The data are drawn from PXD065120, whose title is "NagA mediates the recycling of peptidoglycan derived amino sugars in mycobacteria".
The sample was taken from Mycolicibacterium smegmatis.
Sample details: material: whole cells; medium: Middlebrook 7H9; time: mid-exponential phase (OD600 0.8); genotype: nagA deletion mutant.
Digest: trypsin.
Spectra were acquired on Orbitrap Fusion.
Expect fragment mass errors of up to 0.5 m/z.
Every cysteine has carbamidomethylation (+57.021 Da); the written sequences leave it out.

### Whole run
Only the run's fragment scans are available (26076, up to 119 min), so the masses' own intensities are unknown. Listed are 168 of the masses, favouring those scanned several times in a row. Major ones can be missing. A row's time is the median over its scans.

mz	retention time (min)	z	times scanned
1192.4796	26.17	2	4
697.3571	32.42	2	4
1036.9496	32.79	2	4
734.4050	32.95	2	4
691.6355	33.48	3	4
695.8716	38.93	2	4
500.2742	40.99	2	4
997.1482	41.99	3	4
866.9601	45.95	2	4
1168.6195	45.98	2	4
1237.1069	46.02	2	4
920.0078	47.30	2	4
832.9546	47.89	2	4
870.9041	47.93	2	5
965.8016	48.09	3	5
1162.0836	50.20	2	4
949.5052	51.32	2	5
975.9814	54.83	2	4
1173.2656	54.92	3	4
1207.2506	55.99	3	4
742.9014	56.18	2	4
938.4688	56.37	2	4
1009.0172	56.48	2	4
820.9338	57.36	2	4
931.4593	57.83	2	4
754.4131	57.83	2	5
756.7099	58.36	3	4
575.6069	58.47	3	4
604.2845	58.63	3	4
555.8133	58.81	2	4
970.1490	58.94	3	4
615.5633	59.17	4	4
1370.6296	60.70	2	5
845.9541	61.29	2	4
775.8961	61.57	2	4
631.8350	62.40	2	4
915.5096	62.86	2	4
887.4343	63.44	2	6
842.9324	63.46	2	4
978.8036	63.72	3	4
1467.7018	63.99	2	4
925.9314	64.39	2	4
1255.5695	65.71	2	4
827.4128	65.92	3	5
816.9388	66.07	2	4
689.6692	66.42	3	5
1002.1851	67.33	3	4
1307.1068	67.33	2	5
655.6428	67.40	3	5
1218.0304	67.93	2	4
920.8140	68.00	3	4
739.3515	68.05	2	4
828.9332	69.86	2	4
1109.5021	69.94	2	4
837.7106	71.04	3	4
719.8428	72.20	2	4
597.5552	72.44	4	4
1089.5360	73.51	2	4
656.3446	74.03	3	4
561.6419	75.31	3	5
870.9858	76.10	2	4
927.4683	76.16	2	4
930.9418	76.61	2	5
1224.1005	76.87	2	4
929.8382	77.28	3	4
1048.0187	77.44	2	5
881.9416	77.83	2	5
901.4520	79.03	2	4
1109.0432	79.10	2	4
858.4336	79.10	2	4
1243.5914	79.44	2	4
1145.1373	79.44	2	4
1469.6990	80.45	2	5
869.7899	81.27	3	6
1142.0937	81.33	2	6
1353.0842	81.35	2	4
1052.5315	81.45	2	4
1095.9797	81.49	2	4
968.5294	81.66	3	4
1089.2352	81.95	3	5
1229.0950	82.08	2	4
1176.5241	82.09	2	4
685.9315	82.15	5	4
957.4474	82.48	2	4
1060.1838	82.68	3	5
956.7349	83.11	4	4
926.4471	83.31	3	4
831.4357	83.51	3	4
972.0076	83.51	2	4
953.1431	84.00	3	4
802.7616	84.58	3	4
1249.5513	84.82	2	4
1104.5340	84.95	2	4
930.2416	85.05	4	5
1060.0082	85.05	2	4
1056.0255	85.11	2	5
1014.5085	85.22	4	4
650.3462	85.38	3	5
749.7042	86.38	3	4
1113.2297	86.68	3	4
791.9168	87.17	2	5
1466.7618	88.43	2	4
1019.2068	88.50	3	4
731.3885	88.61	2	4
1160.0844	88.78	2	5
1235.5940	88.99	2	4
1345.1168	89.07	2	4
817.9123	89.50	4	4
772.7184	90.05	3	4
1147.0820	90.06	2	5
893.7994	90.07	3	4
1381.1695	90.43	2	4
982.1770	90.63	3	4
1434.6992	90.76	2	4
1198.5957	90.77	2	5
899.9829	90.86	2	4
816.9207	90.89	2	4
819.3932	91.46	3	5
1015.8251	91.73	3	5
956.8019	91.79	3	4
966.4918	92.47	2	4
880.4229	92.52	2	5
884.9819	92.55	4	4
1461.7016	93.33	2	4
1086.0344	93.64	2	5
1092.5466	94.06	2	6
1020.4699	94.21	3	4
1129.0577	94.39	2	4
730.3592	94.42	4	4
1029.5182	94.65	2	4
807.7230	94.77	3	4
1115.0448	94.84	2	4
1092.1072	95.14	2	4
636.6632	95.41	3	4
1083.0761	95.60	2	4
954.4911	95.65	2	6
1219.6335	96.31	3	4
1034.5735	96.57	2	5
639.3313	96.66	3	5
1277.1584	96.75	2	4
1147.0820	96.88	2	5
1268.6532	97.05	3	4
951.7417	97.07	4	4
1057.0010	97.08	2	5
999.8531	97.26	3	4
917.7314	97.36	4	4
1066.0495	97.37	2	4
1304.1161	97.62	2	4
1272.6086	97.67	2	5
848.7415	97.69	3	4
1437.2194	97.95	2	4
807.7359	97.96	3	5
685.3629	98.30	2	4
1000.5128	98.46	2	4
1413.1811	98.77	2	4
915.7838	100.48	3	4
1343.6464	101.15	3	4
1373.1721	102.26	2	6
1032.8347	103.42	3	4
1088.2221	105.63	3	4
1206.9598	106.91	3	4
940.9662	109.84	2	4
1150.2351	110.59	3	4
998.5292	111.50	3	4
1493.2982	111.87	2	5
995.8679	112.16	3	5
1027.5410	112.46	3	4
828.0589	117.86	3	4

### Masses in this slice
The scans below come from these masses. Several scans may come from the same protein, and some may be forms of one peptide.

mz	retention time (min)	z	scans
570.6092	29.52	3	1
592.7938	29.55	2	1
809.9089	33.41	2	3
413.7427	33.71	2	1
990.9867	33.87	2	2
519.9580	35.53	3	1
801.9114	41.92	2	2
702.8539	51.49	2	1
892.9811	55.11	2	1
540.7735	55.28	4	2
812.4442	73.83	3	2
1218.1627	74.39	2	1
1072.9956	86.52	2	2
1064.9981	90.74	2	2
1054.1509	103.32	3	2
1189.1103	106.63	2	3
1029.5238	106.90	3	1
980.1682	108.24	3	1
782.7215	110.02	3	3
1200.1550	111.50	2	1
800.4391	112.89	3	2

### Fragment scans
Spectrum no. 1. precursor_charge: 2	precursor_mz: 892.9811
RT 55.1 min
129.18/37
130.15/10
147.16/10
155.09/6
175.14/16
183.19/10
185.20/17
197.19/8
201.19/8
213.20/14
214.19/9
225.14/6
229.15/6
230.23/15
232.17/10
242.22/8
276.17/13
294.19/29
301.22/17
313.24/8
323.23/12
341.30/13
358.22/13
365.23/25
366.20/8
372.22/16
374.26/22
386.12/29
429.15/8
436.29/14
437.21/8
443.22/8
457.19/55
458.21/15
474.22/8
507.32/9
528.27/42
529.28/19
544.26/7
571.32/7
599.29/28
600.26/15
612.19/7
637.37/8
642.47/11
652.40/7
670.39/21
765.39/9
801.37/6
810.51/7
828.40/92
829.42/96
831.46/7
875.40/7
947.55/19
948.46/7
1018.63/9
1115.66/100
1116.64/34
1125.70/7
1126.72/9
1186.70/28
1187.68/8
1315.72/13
Identified fragments: 175.14: y1+ +R, 374.26: y3+ +AQ, 947.55: y8+, 474.22: y8++, 1018.63: y9+ +A, 1115.66: y10+ +P, 1186.70: y11+ +A, 1315.72: y12+ +E, 829.42: y15++ +LVE, 242.22: b2+ +KL, 341.30: b3+ +V, 599.29: b5+ +EE, 670.39: b6+ +A, 225.14: b2-NH3+, 323.23: b3-H2O+, 652.40: b6-H2O+, 313.24: a3+, 571.32: a5+, 642.47: a6+, 810.51: a8+, 600.26: b5+ isotope, 948.46: y8+ isotope, 1116.64: y10+ isotope, 1187.68: y11+ isotope
Peptide call: KLVEEAPAPFLTDAQR
Confidence: confident
Protein: Biotin-dependent acyl-coenzyme A carboxylase alpha3 subunit (accA3, I7G6G9)

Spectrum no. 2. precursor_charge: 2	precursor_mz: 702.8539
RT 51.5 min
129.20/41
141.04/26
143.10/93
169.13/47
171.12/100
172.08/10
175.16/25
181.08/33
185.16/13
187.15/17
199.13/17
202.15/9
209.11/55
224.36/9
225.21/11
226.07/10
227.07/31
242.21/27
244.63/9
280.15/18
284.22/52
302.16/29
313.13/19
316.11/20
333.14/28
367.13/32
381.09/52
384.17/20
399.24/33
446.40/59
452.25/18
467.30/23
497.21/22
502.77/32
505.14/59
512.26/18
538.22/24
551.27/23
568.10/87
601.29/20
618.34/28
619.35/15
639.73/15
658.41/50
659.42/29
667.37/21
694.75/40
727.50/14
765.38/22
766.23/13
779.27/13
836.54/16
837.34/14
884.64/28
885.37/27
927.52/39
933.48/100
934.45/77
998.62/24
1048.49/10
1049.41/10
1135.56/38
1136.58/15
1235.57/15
Identified fragments: 333.14: y3+ +GEK, 505.14: y5+ +GD, 618.34: y6+ +I, 765.38: y7+ +F, 836.54: y8+ +A, 933.48: y9+ +P, 467.30: y9++, 1048.49: y10+ +D, 1135.56: y11+ +S, 667.37: y13++ +VV, 171.12: b2+ +AV, 129.20: y1-H2O+, 316.11: y3-NH3+, 601.29: y6-NH3+, 551.27: b6-H2O+, 143.10: a2+, 242.21: a3+, 766.23: y7+ isotope, 1136.58: y11+ isotope
Peptide call: AVVSDPAFIGDGEK
Confidence: confident
Protein: Biotin-dependent acyl-coenzyme A carboxylase alpha3 subunit (accA3, I7G6G9)

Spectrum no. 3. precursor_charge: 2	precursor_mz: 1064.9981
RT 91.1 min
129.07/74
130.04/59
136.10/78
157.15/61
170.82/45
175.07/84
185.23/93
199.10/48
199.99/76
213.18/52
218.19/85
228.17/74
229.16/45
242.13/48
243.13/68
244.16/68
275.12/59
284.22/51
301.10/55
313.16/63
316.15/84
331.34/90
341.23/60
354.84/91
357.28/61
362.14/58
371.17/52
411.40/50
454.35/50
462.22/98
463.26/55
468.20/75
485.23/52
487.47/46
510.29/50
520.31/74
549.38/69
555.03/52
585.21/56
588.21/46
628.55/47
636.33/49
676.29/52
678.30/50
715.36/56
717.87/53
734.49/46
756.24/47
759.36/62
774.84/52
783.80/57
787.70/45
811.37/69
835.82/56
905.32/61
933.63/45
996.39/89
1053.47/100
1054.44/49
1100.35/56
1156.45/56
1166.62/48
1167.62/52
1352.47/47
Identified fragments: 218.19: y2+ +AK, 331.34: y3+ +L, 462.22: y4+ +M, 549.38: y5+ +S, 811.37: y7+ +FD, 996.39: y9+ +GQ, 1053.47: y10+ +G, 1166.62: y11+ +I, 1352.47: y13+ +SV, 129.07: y1-H2O+, 313.16: y3-H2O+, 316.15: b3-H2O+, 759.36: b8-H2O+, 1054.44: y10+ isotope
Peptide call: MDSGVETGSVIGGQFDSMLAK
Confidence: confident
Protein: Biotin-dependent acyl-coenzyme A carboxylase alpha3 subunit (accA3, I7G6G9)

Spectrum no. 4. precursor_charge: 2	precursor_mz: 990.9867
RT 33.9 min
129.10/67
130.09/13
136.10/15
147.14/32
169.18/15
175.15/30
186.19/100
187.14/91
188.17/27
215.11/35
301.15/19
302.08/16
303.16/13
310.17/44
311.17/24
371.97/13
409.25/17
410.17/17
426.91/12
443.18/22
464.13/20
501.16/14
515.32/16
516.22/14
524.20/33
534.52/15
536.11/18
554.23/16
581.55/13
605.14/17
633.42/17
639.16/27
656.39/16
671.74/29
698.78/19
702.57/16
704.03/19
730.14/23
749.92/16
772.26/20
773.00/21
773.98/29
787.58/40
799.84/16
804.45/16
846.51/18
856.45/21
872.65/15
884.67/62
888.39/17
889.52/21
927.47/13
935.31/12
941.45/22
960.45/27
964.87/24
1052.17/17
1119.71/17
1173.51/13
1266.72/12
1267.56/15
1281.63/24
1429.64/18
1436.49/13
Identified fragments: 147.14: y1+ +K, 310.17: y2+ +Y, 409.25: y3+ +V, 524.20: y4+ +D, 888.39: y7+ +HNL, 215.11: b2+ +TI, 515.32: b5+ +GKD, 935.31: b9+, 129.10: y1-H2O+, 941.45: y8-H2O+, 554.23: b6-H2O+, 846.51: b8-H2O+ or y15-H2O++, 136.10: immonium Y
Peptide call: TIGKDGEYASAHNLDVYK
Confidence: probable
Protein: Short-chain dehydrogenase/reductase SDR (MSMEI_0209, I7F4Z3)

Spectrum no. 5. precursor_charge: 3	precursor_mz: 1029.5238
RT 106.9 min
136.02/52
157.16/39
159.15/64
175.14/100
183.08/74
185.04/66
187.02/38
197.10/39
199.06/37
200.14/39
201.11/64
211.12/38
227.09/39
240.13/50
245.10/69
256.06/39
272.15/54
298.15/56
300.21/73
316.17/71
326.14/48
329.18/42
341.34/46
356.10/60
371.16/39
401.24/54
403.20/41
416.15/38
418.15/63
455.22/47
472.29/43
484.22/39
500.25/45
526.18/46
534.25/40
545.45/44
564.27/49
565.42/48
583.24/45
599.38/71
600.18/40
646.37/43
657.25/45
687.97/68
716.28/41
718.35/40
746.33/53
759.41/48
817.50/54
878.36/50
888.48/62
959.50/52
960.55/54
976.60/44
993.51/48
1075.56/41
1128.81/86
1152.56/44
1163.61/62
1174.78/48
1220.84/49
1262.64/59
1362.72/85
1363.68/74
Identified fragments: 418.15: y4+, 646.37: y6+ +LD, 759.41: y7+ +I, 1163.61: y10+ +FEK, 1262.64: y11+ +V, 878.36: y15++, 1128.81: y21++, 1220.84: y23++ +AL, 185.04: b2+ +LA, 300.21: b3+ +D, 500.25: b5+ +EA, 718.35: b7+ +FA, 888.48: b9+ +LG, 157.16: a2+, 272.15: a3+, 136.02: immonium Y
Peptide call: LADEAFALGGQTSAESYLVFEKILDAAEK
Confidence: confident
Protein: Biotin-dependent acyl-coenzyme A carboxylase alpha3 subunit (accA3, I7G6G9)

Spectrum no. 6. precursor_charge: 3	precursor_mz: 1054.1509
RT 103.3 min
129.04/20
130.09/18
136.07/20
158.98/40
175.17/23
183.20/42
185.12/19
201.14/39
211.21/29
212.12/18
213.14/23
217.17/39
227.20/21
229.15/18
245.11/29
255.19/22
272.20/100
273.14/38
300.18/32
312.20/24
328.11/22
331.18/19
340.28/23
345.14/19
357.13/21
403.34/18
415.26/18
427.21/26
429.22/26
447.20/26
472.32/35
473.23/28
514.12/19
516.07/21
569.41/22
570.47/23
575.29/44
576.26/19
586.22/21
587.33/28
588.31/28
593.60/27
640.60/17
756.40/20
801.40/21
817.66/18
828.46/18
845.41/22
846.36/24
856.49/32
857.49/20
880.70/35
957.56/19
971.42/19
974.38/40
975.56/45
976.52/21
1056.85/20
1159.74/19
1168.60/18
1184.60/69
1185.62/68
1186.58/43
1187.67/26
Identified fragments: 175.17: y1+ +R, 272.20: y2+ +P, 472.32: y4+ +TV, 587.33: y5+ +D, 974.38: y8+ +EEE, 1184.60: y10+ +PI, 300.18: b2+ +WI, 429.22: b3+ +E, 255.19: y2-NH3+, 845.41: y7+ or b6+, 158.98: immonium W
Peptide call: WIETEWNNTVEPFTGGDPIEEEDTVPR
Confidence: probable
Protein: Biotin-dependent acyl-coenzyme A carboxylase alpha3 subunit (accA3, I7G6G9)

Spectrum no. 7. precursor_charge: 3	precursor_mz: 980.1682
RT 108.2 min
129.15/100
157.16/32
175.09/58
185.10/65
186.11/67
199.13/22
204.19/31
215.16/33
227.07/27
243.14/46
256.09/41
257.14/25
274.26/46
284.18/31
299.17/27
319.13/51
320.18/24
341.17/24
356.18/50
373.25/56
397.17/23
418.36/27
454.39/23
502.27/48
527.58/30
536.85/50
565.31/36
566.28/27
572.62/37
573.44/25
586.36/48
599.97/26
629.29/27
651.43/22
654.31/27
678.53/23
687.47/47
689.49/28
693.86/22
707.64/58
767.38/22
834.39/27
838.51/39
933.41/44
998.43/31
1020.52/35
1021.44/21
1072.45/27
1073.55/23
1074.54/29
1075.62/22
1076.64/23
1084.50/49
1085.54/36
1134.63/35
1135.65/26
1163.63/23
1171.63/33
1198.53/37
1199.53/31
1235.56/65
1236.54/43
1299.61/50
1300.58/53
Identified fragments: 175.09: y1+ +R, 274.26: y2+ +V, 373.25: y3+ +V, 502.27: y4+ +E, 687.47: y6+ +NA, 834.39: y7+ +M(+15.99), 1084.50: y9+ +SY, 1198.53: y10+ +N, 599.97: y10++, 1299.61: y11+ +T, 299.17: b3+ +LGK, 199.13: b4++ +P, 654.31: b6+ +EE, 767.38: b7+ +L, 838.51: b8+ +A, 1072.45: b10+ +SM(+15.99), 536.85: b10++, 1171.63: b11+ +V, 586.36: b11++, 707.64: b13++ +IE, 157.16: y1-H2O+, 256.09: y2-H2O+, 1073.55: b10+ isotope, 1085.54: y9+ isotope, 1199.53: y10+ isotope
Peptide call: LGKPEELASM(+15.99)VIELITNSYM(+15.99)NAEVVR
Confidence: confident
Protein: Short-chain dehydrogenase/reductase SDR (MSMEI_0209, I7F4Z3)

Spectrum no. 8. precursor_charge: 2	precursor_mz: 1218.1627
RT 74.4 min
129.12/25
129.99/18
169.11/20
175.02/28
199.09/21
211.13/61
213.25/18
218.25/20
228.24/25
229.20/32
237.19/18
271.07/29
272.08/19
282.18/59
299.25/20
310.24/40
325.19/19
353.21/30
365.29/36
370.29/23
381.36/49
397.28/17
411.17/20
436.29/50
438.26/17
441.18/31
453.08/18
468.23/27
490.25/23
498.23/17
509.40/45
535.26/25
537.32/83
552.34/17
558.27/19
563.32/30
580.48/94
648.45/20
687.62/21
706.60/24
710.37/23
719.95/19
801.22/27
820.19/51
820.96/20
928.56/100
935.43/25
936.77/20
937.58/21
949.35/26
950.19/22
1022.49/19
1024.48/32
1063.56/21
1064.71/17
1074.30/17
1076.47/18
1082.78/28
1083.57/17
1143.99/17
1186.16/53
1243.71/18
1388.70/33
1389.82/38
Identified fragments: 218.25: y2+ +AK, 365.29: y3+ +F, 436.29: y4+ +A, 535.26: y5+ +V, 949.35: y9+, 1388.70: y13+, 801.22: y15++ +PD, 928.56: y18++ +PGT, 271.07: b3+ +AKA, 580.48: b6+ +PLV, 1243.71: b13+, 129.12: y1-H2O+, 563.32: b6-NH3+, 552.34: a6+, 706.60: a8+
Peptide call: AKAPLVPGTPDPVKDADEVVAFAK
Confidence: probable
Protein: Biotin-dependent acyl-coenzyme A carboxylase alpha3 subunit (accA3, I7G6G9)

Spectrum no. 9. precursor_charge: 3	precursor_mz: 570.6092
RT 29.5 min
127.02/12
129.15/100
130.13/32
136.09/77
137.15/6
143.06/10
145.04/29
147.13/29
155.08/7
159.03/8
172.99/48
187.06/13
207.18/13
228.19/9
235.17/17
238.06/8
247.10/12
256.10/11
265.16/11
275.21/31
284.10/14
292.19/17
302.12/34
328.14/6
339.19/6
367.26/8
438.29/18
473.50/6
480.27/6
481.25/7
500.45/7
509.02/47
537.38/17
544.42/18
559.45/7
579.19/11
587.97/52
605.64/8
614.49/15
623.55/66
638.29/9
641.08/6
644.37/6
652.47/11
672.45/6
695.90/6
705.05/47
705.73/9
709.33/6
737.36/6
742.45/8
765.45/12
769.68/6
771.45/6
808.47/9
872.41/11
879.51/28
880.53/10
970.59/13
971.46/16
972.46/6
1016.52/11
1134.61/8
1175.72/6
Identified fragments: 147.13: y1+ +K, 275.21: y2+ +K, 438.29: y3+ +Y, 537.38: y4+ +V, 652.47: y5+ +D, 765.45: y6+ +L, 879.51: y7+ +N, 1016.52: y8+ +H, 509.02: y8++, 544.42: y9++ +A, 587.97: y10++ +S, 623.55: y11++ +A, 705.05: y12++ +Y, 769.68: y13++ +E, 172.99: b2+ +DG, 302.12: b3+ +E, 129.15: y1-H2O+, 614.49: y11-H2O++, 695.90: y12-H2O++, 155.08: b2-H2O+, 284.10: b3-H2O+, 709.33: b13-H2O++, 145.04: a2+, 136.09: immonium Y, 880.53: y7+ isotope
Peptide call: DGEYASAHNLDVYKK
Confidence: confident
Protein: Short-chain dehydrogenase/reductase SDR (MSMEI_0209, I7F4Z3)

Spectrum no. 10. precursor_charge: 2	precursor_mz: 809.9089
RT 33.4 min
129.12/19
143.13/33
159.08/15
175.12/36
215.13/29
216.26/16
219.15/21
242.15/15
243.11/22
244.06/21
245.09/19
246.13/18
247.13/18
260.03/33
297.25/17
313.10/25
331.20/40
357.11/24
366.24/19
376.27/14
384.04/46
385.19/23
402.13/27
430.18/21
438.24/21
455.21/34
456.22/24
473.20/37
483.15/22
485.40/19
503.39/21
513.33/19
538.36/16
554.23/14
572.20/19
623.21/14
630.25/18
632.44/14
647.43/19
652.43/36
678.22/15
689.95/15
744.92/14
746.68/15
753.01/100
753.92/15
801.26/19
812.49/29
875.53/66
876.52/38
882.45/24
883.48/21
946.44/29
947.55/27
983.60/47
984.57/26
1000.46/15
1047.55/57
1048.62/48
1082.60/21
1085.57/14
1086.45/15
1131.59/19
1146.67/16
Identified fragments: 246.13: y2+ +VK, 503.39: y5+ +GTV, 875.53: y8+ +PM(+15.99)Q, 438.24: y8++, 946.44: y9+ +A, 1047.55: y10+ +T, 1146.67: y11+ +V, 143.13: b2+ +AA, 402.13: b5+ +SGD, 473.20: b6+ +A, 572.20: b7+ +V, 129.12: y1-H2O+, 455.21: b6-H2O+, 554.23: b7-H2O+, 876.52: y8+ isotope, 1048.62: y10+ isotope
Peptide call: AASGDAVTAPM(+15.99)QGTVVK
Confidence: confident
Protein: Biotin-dependent acyl-coenzyme A carboxylase alpha3 subunit (accA3, I7G6G9)

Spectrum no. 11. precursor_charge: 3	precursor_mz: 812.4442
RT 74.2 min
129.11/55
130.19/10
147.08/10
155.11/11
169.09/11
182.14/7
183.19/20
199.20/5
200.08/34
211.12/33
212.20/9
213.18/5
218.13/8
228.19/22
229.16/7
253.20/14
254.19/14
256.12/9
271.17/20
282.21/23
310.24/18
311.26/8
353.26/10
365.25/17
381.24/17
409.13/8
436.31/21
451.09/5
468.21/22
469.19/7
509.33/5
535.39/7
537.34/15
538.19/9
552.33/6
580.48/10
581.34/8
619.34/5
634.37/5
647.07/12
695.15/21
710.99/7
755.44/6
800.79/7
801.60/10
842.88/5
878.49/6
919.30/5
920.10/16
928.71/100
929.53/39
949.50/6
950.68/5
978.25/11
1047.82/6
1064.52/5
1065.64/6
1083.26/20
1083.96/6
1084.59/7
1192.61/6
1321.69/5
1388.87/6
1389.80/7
Same neutral mass as scan 8, in a different charge state and at about the same time. Recurring here: that scan's y2+, y3+, y4+, y5+, y9+, y13+, y15++ and y18++.
Identified fragments: 147.08: y1+ +K, 218.13: y2+ +A, 365.25: y3+ +F, 436.31: y4+ +A, 535.39: y5+ +V, 634.37: y6+ +V, 878.49: y8+ +DE, 949.50: y9+ +A, 1064.52: y10+ +D, 1192.61: y11+ +K, 1388.87: y13+ +PV, 695.15: y13++, 800.79: y15++ +PD, 928.71: y18++ +PGT, 619.34: y18+++, 978.25: y19++ +V, 1083.26: y21++ +PL, 200.08: b2+ +AK, 271.17: b3+ +A, 580.48: b6+ +PLV, 129.11: y1-H2O+, 182.14: b2-H2O+, 253.20: b3-H2O+, 183.19: y3++ or b2-NH3+, 950.68: y9+ isotope
Peptide call: AKAPLVPGTPDPVKDADEVVAFAK
Confidence: confident
Protein: Biotin-dependent acyl-coenzyme A carboxylase alpha3 subunit (accA3, I7G6G9)

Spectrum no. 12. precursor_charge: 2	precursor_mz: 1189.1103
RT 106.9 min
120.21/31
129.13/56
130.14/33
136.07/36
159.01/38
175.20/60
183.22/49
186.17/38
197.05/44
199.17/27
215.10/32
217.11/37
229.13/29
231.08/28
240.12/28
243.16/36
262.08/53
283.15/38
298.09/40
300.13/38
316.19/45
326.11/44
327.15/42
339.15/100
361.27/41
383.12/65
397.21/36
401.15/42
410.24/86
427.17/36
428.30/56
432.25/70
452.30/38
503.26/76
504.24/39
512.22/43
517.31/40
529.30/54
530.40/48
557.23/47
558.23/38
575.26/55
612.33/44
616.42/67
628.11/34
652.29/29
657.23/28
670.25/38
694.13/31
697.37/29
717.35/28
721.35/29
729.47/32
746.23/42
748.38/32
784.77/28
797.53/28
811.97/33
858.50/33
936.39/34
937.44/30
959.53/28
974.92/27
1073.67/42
Identified fragments: 262.08: y2+ +DK, 361.27: y3+ +V, 432.25: y4+ +A, 503.26: y5+ +A, 616.42: y6+ +I, 729.47: y7+ +I, 1073.67: y10+ +TDQ, 652.29: y12++ +TE, 243.16: b2+ +EL, 300.13: b3+ +G, 428.30: b5+ +GA, 575.26: b6+ +F, 129.13: y1-H2O+, 339.15: b4-H2O+, 410.24: b5-H2O+, 215.10: a2+, 120.21: immonium F
Peptide call: ELGGAFVSVDVTETDQIIAAVDK
Confidence: confident
Protein: Short-chain dehydrogenase/reductase SDR (MSMEI_0209, I7F4Z3)

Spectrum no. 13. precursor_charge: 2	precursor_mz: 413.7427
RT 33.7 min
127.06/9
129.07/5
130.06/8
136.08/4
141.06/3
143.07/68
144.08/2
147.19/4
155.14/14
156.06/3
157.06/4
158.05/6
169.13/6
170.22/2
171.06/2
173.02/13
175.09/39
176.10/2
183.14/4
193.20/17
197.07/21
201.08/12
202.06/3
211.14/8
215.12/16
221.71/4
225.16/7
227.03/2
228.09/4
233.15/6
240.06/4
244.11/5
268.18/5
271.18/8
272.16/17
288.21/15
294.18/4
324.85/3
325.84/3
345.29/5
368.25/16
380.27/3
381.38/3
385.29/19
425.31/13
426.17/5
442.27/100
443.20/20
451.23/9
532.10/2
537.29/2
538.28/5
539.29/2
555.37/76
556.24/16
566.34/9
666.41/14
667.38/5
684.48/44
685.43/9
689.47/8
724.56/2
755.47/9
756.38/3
Identified fragments: 175.09: y1+ +R, 288.21: y2+ +L, 385.29: y3+ +P, 442.27: y4+ +G, 555.37: y5+ +L, 684.48: y6+ +E, 755.47: y7+ +A, 143.07: b2+ +AA, 272.16: b3+ +E, 271.18: y2-NH3+, 368.25: y3-NH3+, 425.31: y4-NH3+, 666.41: y6-H2O+, 244.11: a3+, 426.17: y4-NH3+ isotope, 443.20: y4+ isotope, 556.24: y5+ isotope, 685.43: y6+ isotope, 756.38: y7+ isotope
Peptide call: AAELGPLR
Confidence: confident
Protein: Short-chain dehydrogenase/reductase SDR (MSMEI_0209, I7F4Z3)

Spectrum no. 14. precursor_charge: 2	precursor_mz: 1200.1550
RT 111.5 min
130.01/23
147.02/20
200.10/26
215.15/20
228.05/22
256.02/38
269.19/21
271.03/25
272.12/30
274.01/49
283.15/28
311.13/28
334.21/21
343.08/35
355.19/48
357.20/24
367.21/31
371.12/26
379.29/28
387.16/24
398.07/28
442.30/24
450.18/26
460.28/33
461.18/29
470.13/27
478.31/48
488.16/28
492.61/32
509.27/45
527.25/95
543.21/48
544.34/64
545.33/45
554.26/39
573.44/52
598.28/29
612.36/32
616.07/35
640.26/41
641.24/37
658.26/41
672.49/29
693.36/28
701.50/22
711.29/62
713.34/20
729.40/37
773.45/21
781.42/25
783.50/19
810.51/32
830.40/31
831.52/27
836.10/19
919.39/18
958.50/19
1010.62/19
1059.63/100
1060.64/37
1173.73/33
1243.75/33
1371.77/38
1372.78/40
Identified fragments: 147.02: y1+ +K, 460.28: y4+ +AEI, 573.44: y5+ +I, 672.49: y6+ +V, 773.45: y7+ +T, 830.40: y8+ +G, 958.50: y9+ +Q, 1059.63: y10+ +T, 1243.75: y12+ +AI, 1371.77: y14+ +GA, 836.10: y17++ +VEA, 274.01: b3+ +DGT, 387.16: b4+ +I, 488.16: b5+ +T, 658.26: b7+ +GL, 729.40: b8+ +A, 130.01: y1-NH3+, 442.30: y4-H2O+, 256.02: b3-H2O+, 470.13: b5-H2O+, 527.25: b6-H2O+, 640.26: b7-H2O+, 711.29: b8-H2O+, 810.51: b9-H2O+, 1010.62: b11-H2O+, 1060.64: y10+ isotope, 1372.78: y14+ isotope
Peptide call: DGTITGLAVEAGAAITQGTVIAEIK
Confidence: confident
Protein: Biotin-dependent acyl-coenzyme A carboxylase alpha3 subunit (accA3, I7G6G9)

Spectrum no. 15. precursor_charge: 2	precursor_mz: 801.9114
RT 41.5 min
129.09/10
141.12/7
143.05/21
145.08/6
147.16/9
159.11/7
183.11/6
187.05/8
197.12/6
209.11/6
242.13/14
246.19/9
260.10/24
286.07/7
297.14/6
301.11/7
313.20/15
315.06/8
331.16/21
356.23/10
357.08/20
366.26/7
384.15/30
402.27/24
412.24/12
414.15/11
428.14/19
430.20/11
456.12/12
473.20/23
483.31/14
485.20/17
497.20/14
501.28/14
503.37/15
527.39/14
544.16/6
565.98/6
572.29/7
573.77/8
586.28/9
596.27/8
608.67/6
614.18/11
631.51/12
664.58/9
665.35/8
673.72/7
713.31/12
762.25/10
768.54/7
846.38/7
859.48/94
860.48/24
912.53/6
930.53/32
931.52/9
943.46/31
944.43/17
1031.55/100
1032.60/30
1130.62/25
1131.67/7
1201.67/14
Relative to scan 10, the neutral mass is about 16.00 Da lighter. Shared peaks include that scan's b2+, b5+, b6+, b7+, y2+ and y5+. Shifted by that mass, divided by the ion's charge: that scan's y8+ to 859.48, y8++ to 430.20, y9+ to 930.53, y10+ to 1031.55, y11+ to 1130.62.
Identified fragments: 147.16: y1+ +K, 246.19: y2+ +V, 503.37: y5+ +GTV, 631.51: y6+ +Q, 859.48: y8+ +PM, 430.20: y8++, 930.53: y9+ +A, 1031.55: y10+ +T, 1130.62: y11+ +V, 565.98: y11++, 1201.67: y12+ +A, 143.05: b2+ +AA, 402.27: b5+ +SGD, 473.20: b6+ +A, 572.29: b7+ +V, 129.09: y1-H2O+, 912.53: y9-H2O+, 384.15: b5-H2O+, 544.16: a7+, 860.48: y8+ isotope, 931.52: y9+ isotope, 1032.60: y10+ isotope, 1131.67: y11+ isotope
Peptide call: AASGDAVTAPMQGTVVK
Confidence: confident
Protein: Biotin-dependent acyl-coenzyme A carboxylase alpha3 subunit (accA3, I7G6G9)

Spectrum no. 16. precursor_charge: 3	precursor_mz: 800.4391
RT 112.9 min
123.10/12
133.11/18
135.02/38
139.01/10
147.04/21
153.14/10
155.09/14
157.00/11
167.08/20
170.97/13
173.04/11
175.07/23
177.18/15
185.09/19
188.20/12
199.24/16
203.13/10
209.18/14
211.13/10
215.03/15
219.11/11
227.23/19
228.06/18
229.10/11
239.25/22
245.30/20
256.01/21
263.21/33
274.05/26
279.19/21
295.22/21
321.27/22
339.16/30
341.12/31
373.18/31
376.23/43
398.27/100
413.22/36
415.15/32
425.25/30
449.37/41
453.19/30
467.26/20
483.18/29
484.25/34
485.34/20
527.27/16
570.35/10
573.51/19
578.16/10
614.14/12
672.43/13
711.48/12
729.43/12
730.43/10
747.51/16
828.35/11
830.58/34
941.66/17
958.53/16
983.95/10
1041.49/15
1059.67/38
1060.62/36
The same neutral mass as scan 14, at another charge. Recurring here: that scan's b3+, b8+, y1+, y5+, y6+, y8+, y9+ and y10+.
Identified fragments: 147.04: y1+ +K, 573.51: y5+, 672.43: y6+ +V, 830.58: y8+ +GT, 958.53: y9+ +Q, 1059.67: y10+ +T, 173.04: b2+ +DG, 274.05: b3+ +T, 729.43: b8+, 828.35: b9+ +V, 155.09: b2-H2O+, 256.01: b3-H2O+, 527.27: b6-H2O+
Peptide call: DGTITGLAVEAGAAITQGTVIAEIK
Confidence: probable
Protein: Biotin-dependent acyl-coenzyme A carboxylase alpha3 subunit (accA3, I7G6G9)

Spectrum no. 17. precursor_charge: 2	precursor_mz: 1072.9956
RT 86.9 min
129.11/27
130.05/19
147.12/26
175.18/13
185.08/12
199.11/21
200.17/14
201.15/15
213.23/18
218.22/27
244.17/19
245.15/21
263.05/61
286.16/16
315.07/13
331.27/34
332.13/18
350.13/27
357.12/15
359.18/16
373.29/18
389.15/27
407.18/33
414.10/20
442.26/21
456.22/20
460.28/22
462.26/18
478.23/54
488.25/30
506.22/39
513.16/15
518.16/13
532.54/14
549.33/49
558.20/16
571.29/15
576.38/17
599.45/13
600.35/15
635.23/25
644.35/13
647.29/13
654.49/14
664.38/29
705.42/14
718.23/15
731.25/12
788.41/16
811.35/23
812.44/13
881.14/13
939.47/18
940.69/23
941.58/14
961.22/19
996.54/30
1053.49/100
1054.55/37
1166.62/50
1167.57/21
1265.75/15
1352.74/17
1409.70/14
Compared with scan 3, the neutral mass is about 15.99 Da heavier. Recurring here: that scan's y3+, y4+, y5+, y7+, y9+, y10+, y11+ and y13+.
Identified fragments: 147.12: y1+ +K, 218.22: y2+ +A, 331.27: y3+ +L, 462.26: y4+ +M, 549.33: y5+ +S, 664.38: y6+ +D, 811.35: y7+ +F, 939.47: y8+ +Q, 996.54: y9+ +G, 1053.49: y10+ +G, 1166.62: y11+ +I, 1265.75: y12+ +V, 1352.74: y13+ +S, 1409.70: y14+ +G, 705.42: y14++, 263.05: b2+ +M(+15.99)D, 350.13: b3+ +S, 407.18: b4+ +G, 506.22: b5+ +V, 635.23: b6+ +E, 129.11: y1-H2O+, 201.15: y2-NH3+, 647.29: y6-NH3+, 245.15: b2-H2O+, 389.15: b4-H2O+, 488.25: b5-H2O+, 718.23: b7-H2O+, 478.23: a5+, 812.44: y7+ isotope, 1054.55: y10+ isotope, 1167.57: y11+ isotope
Peptide call: M(+15.99)DSGVETGSVIGGQFDSMLAK
Confidence: confident
Protein: Biotin-dependent acyl-coenzyme A carboxylase alpha3 subunit (accA3, I7G6G9)

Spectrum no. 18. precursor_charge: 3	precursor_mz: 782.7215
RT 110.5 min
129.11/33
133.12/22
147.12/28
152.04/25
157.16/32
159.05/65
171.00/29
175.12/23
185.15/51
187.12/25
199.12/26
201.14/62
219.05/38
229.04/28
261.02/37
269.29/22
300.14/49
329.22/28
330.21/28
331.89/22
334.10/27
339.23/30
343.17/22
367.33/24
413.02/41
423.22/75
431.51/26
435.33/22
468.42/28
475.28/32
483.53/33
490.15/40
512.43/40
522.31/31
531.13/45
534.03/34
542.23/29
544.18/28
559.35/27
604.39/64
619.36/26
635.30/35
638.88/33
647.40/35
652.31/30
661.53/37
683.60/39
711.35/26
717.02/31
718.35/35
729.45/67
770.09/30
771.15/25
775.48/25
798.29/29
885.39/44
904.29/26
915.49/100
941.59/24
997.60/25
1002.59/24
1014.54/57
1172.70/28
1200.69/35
Compared with scan 5, the neutral mass is about 740.41 Da lighter. The peaks in common include that scan's b2+, b3+ and b7+. Moved by the same mass: scan 5's y10+ to 423.22 (y3+ here), y11+ to 522.31 (y4+ here).
Identified fragments: 147.12: y1+ +K, 423.22: y3+ +FE, 522.31: y4+ +V, 635.30: y5+ +L, 885.39: y7+ +SY, 1014.54: y8+ +E, 1172.70: y10+ +SA, 185.15: b2+ +LA, 300.14: b3+ +D, 647.40: b6+ +EAF, 718.35: b7+ +A, 129.11: y1-H2O+, 157.16: a2+, 619.36: a6+
Peptide call: LADEAFALGGQTSAESYLVFEK
Confidence: confident
Protein: Biotin-dependent acyl-coenzyme A carboxylase alpha3 subunit (accA3, I7G6G9)

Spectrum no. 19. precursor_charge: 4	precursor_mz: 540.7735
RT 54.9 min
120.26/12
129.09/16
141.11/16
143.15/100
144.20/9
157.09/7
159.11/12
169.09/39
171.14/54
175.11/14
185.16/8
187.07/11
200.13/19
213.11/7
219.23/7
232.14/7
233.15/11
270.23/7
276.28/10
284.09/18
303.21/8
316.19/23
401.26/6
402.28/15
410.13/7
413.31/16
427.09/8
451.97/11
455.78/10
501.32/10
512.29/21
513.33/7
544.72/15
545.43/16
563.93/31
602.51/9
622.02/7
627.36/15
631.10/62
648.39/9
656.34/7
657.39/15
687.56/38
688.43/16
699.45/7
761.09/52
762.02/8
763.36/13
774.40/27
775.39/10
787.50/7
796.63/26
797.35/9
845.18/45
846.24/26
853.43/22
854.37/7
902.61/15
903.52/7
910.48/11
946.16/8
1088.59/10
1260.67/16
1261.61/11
Against scan 2, this peptide measures about 755.37 Da heavier. The peaks in common include that scan's b2+. Shifted by that mass, divided by the ion's charge: that scan's y3+ to 1088.59 (y9+ here), y5+ to 1260.67 (y11+ here), y9++ to 845.18 (y15++ here).
Identified fragments: 175.11: y1+ +R, 276.28: y2+ +T, 413.31: y3+ +H, 512.29: y4+ +V, 627.36: y5+ +D, 774.40: y6+ +F, 451.97: y7++ +K, 1088.59: y9+ +GE, 602.51: y10++ +D, 402.28: y10+++, 1260.67: y11+ +G, 687.56: y12++ +I, 761.09: y13++ +F, 796.63: y14++ +A, 845.18: y15++ +P, 563.93: y15+++, 946.16: y17++ +SD, 171.14: b2+ +AV, 270.23: b3+ +V, 787.50: b8+, 157.09: y1-H2O+, 622.02: y11-H2O++, 143.15: a2+, 631.10: y11++ or y17+++, 902.61: y7+ or y16++, 120.26: immonium F, 513.33: y4+ isotope, 775.39: y6+ isotope, 1261.61: y11+ isotope
Peptide call: AVVSDPAFIGDGEKFDVHTR
Confidence: confident
Protein: Biotin-dependent acyl-coenzyme A carboxylase alpha3 subunit (accA3, I7G6G9)

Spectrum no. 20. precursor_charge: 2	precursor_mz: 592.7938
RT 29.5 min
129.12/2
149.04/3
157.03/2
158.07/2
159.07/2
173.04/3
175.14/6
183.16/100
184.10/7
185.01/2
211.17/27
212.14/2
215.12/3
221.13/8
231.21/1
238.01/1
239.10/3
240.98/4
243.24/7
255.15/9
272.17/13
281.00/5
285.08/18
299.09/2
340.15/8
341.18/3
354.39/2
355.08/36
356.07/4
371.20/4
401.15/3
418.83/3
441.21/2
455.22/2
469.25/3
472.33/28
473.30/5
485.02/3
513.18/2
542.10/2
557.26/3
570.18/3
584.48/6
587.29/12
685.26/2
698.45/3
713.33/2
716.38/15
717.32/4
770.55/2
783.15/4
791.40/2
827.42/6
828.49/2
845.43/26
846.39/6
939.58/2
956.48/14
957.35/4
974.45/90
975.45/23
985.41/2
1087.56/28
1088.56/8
Relative to scan 6, the neutral mass is about 1975.86 Da lighter. Recurring here: scan 6's y1+, y2+, y4+, y5+ and y8+.
Identified fragments: 175.14: y1+ +R, 272.17: y2+ +P, 371.20: y3+ +V, 472.33: y4+ +T, 587.29: y5+ +D, 716.38: y6+ +E, 845.43: y7+ +E, 974.45: y8+ +E, 1087.56: y9+ +I, 211.17: b2+ +PI, 340.15: b3+ +E, 469.25: b4+ +E, 713.33: b6+ +ED, 157.03: y1-H2O+, 255.15: y2-NH3+, 285.08: y5-H2O++, 698.45: y6-H2O+, 827.42: y7-H2O+, 956.48: y8-H2O+, 183.16: a2+, 473.30: y4+ isotope, 717.32: y6+ isotope, 846.39: y7+ isotope, 975.45: y8+ isotope, 1088.56: y9+ isotope
Peptide call: PIEEEDTVPR
Confidence: confident
Protein: Biotin-dependent acyl-coenzyme A carboxylase alpha3 subunit (accA3, I7G6G9)

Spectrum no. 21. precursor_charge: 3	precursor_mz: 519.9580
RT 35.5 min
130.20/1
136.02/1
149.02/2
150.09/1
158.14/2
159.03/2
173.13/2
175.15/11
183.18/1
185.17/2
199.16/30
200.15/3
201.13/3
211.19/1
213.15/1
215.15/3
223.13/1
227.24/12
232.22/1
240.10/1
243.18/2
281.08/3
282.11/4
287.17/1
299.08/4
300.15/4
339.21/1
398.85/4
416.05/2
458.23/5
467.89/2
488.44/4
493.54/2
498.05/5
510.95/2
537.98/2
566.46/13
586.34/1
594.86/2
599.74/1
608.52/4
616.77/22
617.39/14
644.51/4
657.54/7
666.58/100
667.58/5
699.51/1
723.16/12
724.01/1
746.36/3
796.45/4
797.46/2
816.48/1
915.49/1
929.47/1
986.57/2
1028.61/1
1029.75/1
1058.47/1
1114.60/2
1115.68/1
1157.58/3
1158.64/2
Identified fragments: 175.15: y1+ +R, 488.44: y4+ +ALE, 617.39: y5+ +E, 746.36: y6+ +E, 566.46: y10++, 616.77: y11++ +T, 666.58: y12++ +V, 723.16: y13++ +I, 227.24: b2+ +LI, 1114.60: y10-NH3+, 657.54: y12-H2O++, 199.16: a2+, 1115.68: y10-NH3+ isotope
Peptide call: LIVTGATREEALER
Confidence: confident
Protein: Biotin-dependent acyl-coenzyme A carboxylase alpha3 subunit (accA3, I7G6G9)

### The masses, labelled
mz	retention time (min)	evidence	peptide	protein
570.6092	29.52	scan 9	DGEYASAHNLDVYKK	Short-chain dehydrogenase/reductase SDR (I7F4Z3)
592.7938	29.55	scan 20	PIEEEDTVPR	accA3
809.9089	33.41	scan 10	AASGDAVTAPM(+15.99)QGTVVK	accA3
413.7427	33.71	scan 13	AAELGPLR	Short-chain dehydrogenase/reductase SDR (I7F4Z3)
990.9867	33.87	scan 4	TIGKDGEYASAHNLDVYK	Short-chain dehydrogenase/reductase SDR (I7F4Z3)
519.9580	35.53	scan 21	LIVTGATREEALER	accA3
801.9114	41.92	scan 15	AASGDAVTAPMQGTVVK	accA3
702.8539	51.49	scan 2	AVVSDPAFIGDGEK	accA3
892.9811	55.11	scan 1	KLVEEAPAPFLTDAQR	accA3
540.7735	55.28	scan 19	AVVSDPAFIGDGEKFDVHTR	accA3
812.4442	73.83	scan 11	AKAPLVPGTPDPVKDADEVVAFAK	accA3
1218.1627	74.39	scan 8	AKAPLVPGTPDPVKDADEVVAFAK	accA3
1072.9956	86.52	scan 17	M(+15.99)DSGVETGSVIGGQFDSMLAK	accA3
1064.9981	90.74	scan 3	MDSGVETGSVIGGQFDSMLAK	accA3
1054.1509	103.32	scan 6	WIETEWNNTVEPFTGGDPIEEEDTVPR	accA3
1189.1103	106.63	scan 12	ELGGAFVSVDVTETDQIIAAVDK	Short-chain dehydrogenase/reductase SDR (I7F4Z3)
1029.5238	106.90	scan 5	LADEAFALGGQTSAESYLVFEKILDAAEK	accA3
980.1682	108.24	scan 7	LGKPEELASM(+15.99)VIELITNSYM(+15.99)NAEVVR	Short-chain dehydrogenase/reductase SDR (I7F4Z3)
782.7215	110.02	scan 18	LADEAFALGGQTSAESYLVFEK	accA3
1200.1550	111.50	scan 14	DGTITGLAVEAGAAITQGTVIAEIK	accA3
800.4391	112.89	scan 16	DGTITGLAVEAGAAITQGTVIAEIK	accA3

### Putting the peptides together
- Scans 1, 2, 3, 5, 6, 8, 10, 11, 14, 15, 16, 17, 18, 19, 20 and 21: 12 peptides of Biotin-dependent acyl-coenzyme A carboxylase alpha3 subunit (accA3, I7G6G9). These scans cover residues 51-79, 133-156, 244-259, 374-408, 430-476, 526-542 and 574-598 of its 598 residues.
- Scans 4, 7, 9, 12 and 13: 5 peptides of Short-chain dehydrogenase/reductase SDR (MSMEI_0209, I7F4Z3). These scans cover residues 48-78, 92-110 and 223-248 of its 258 residues.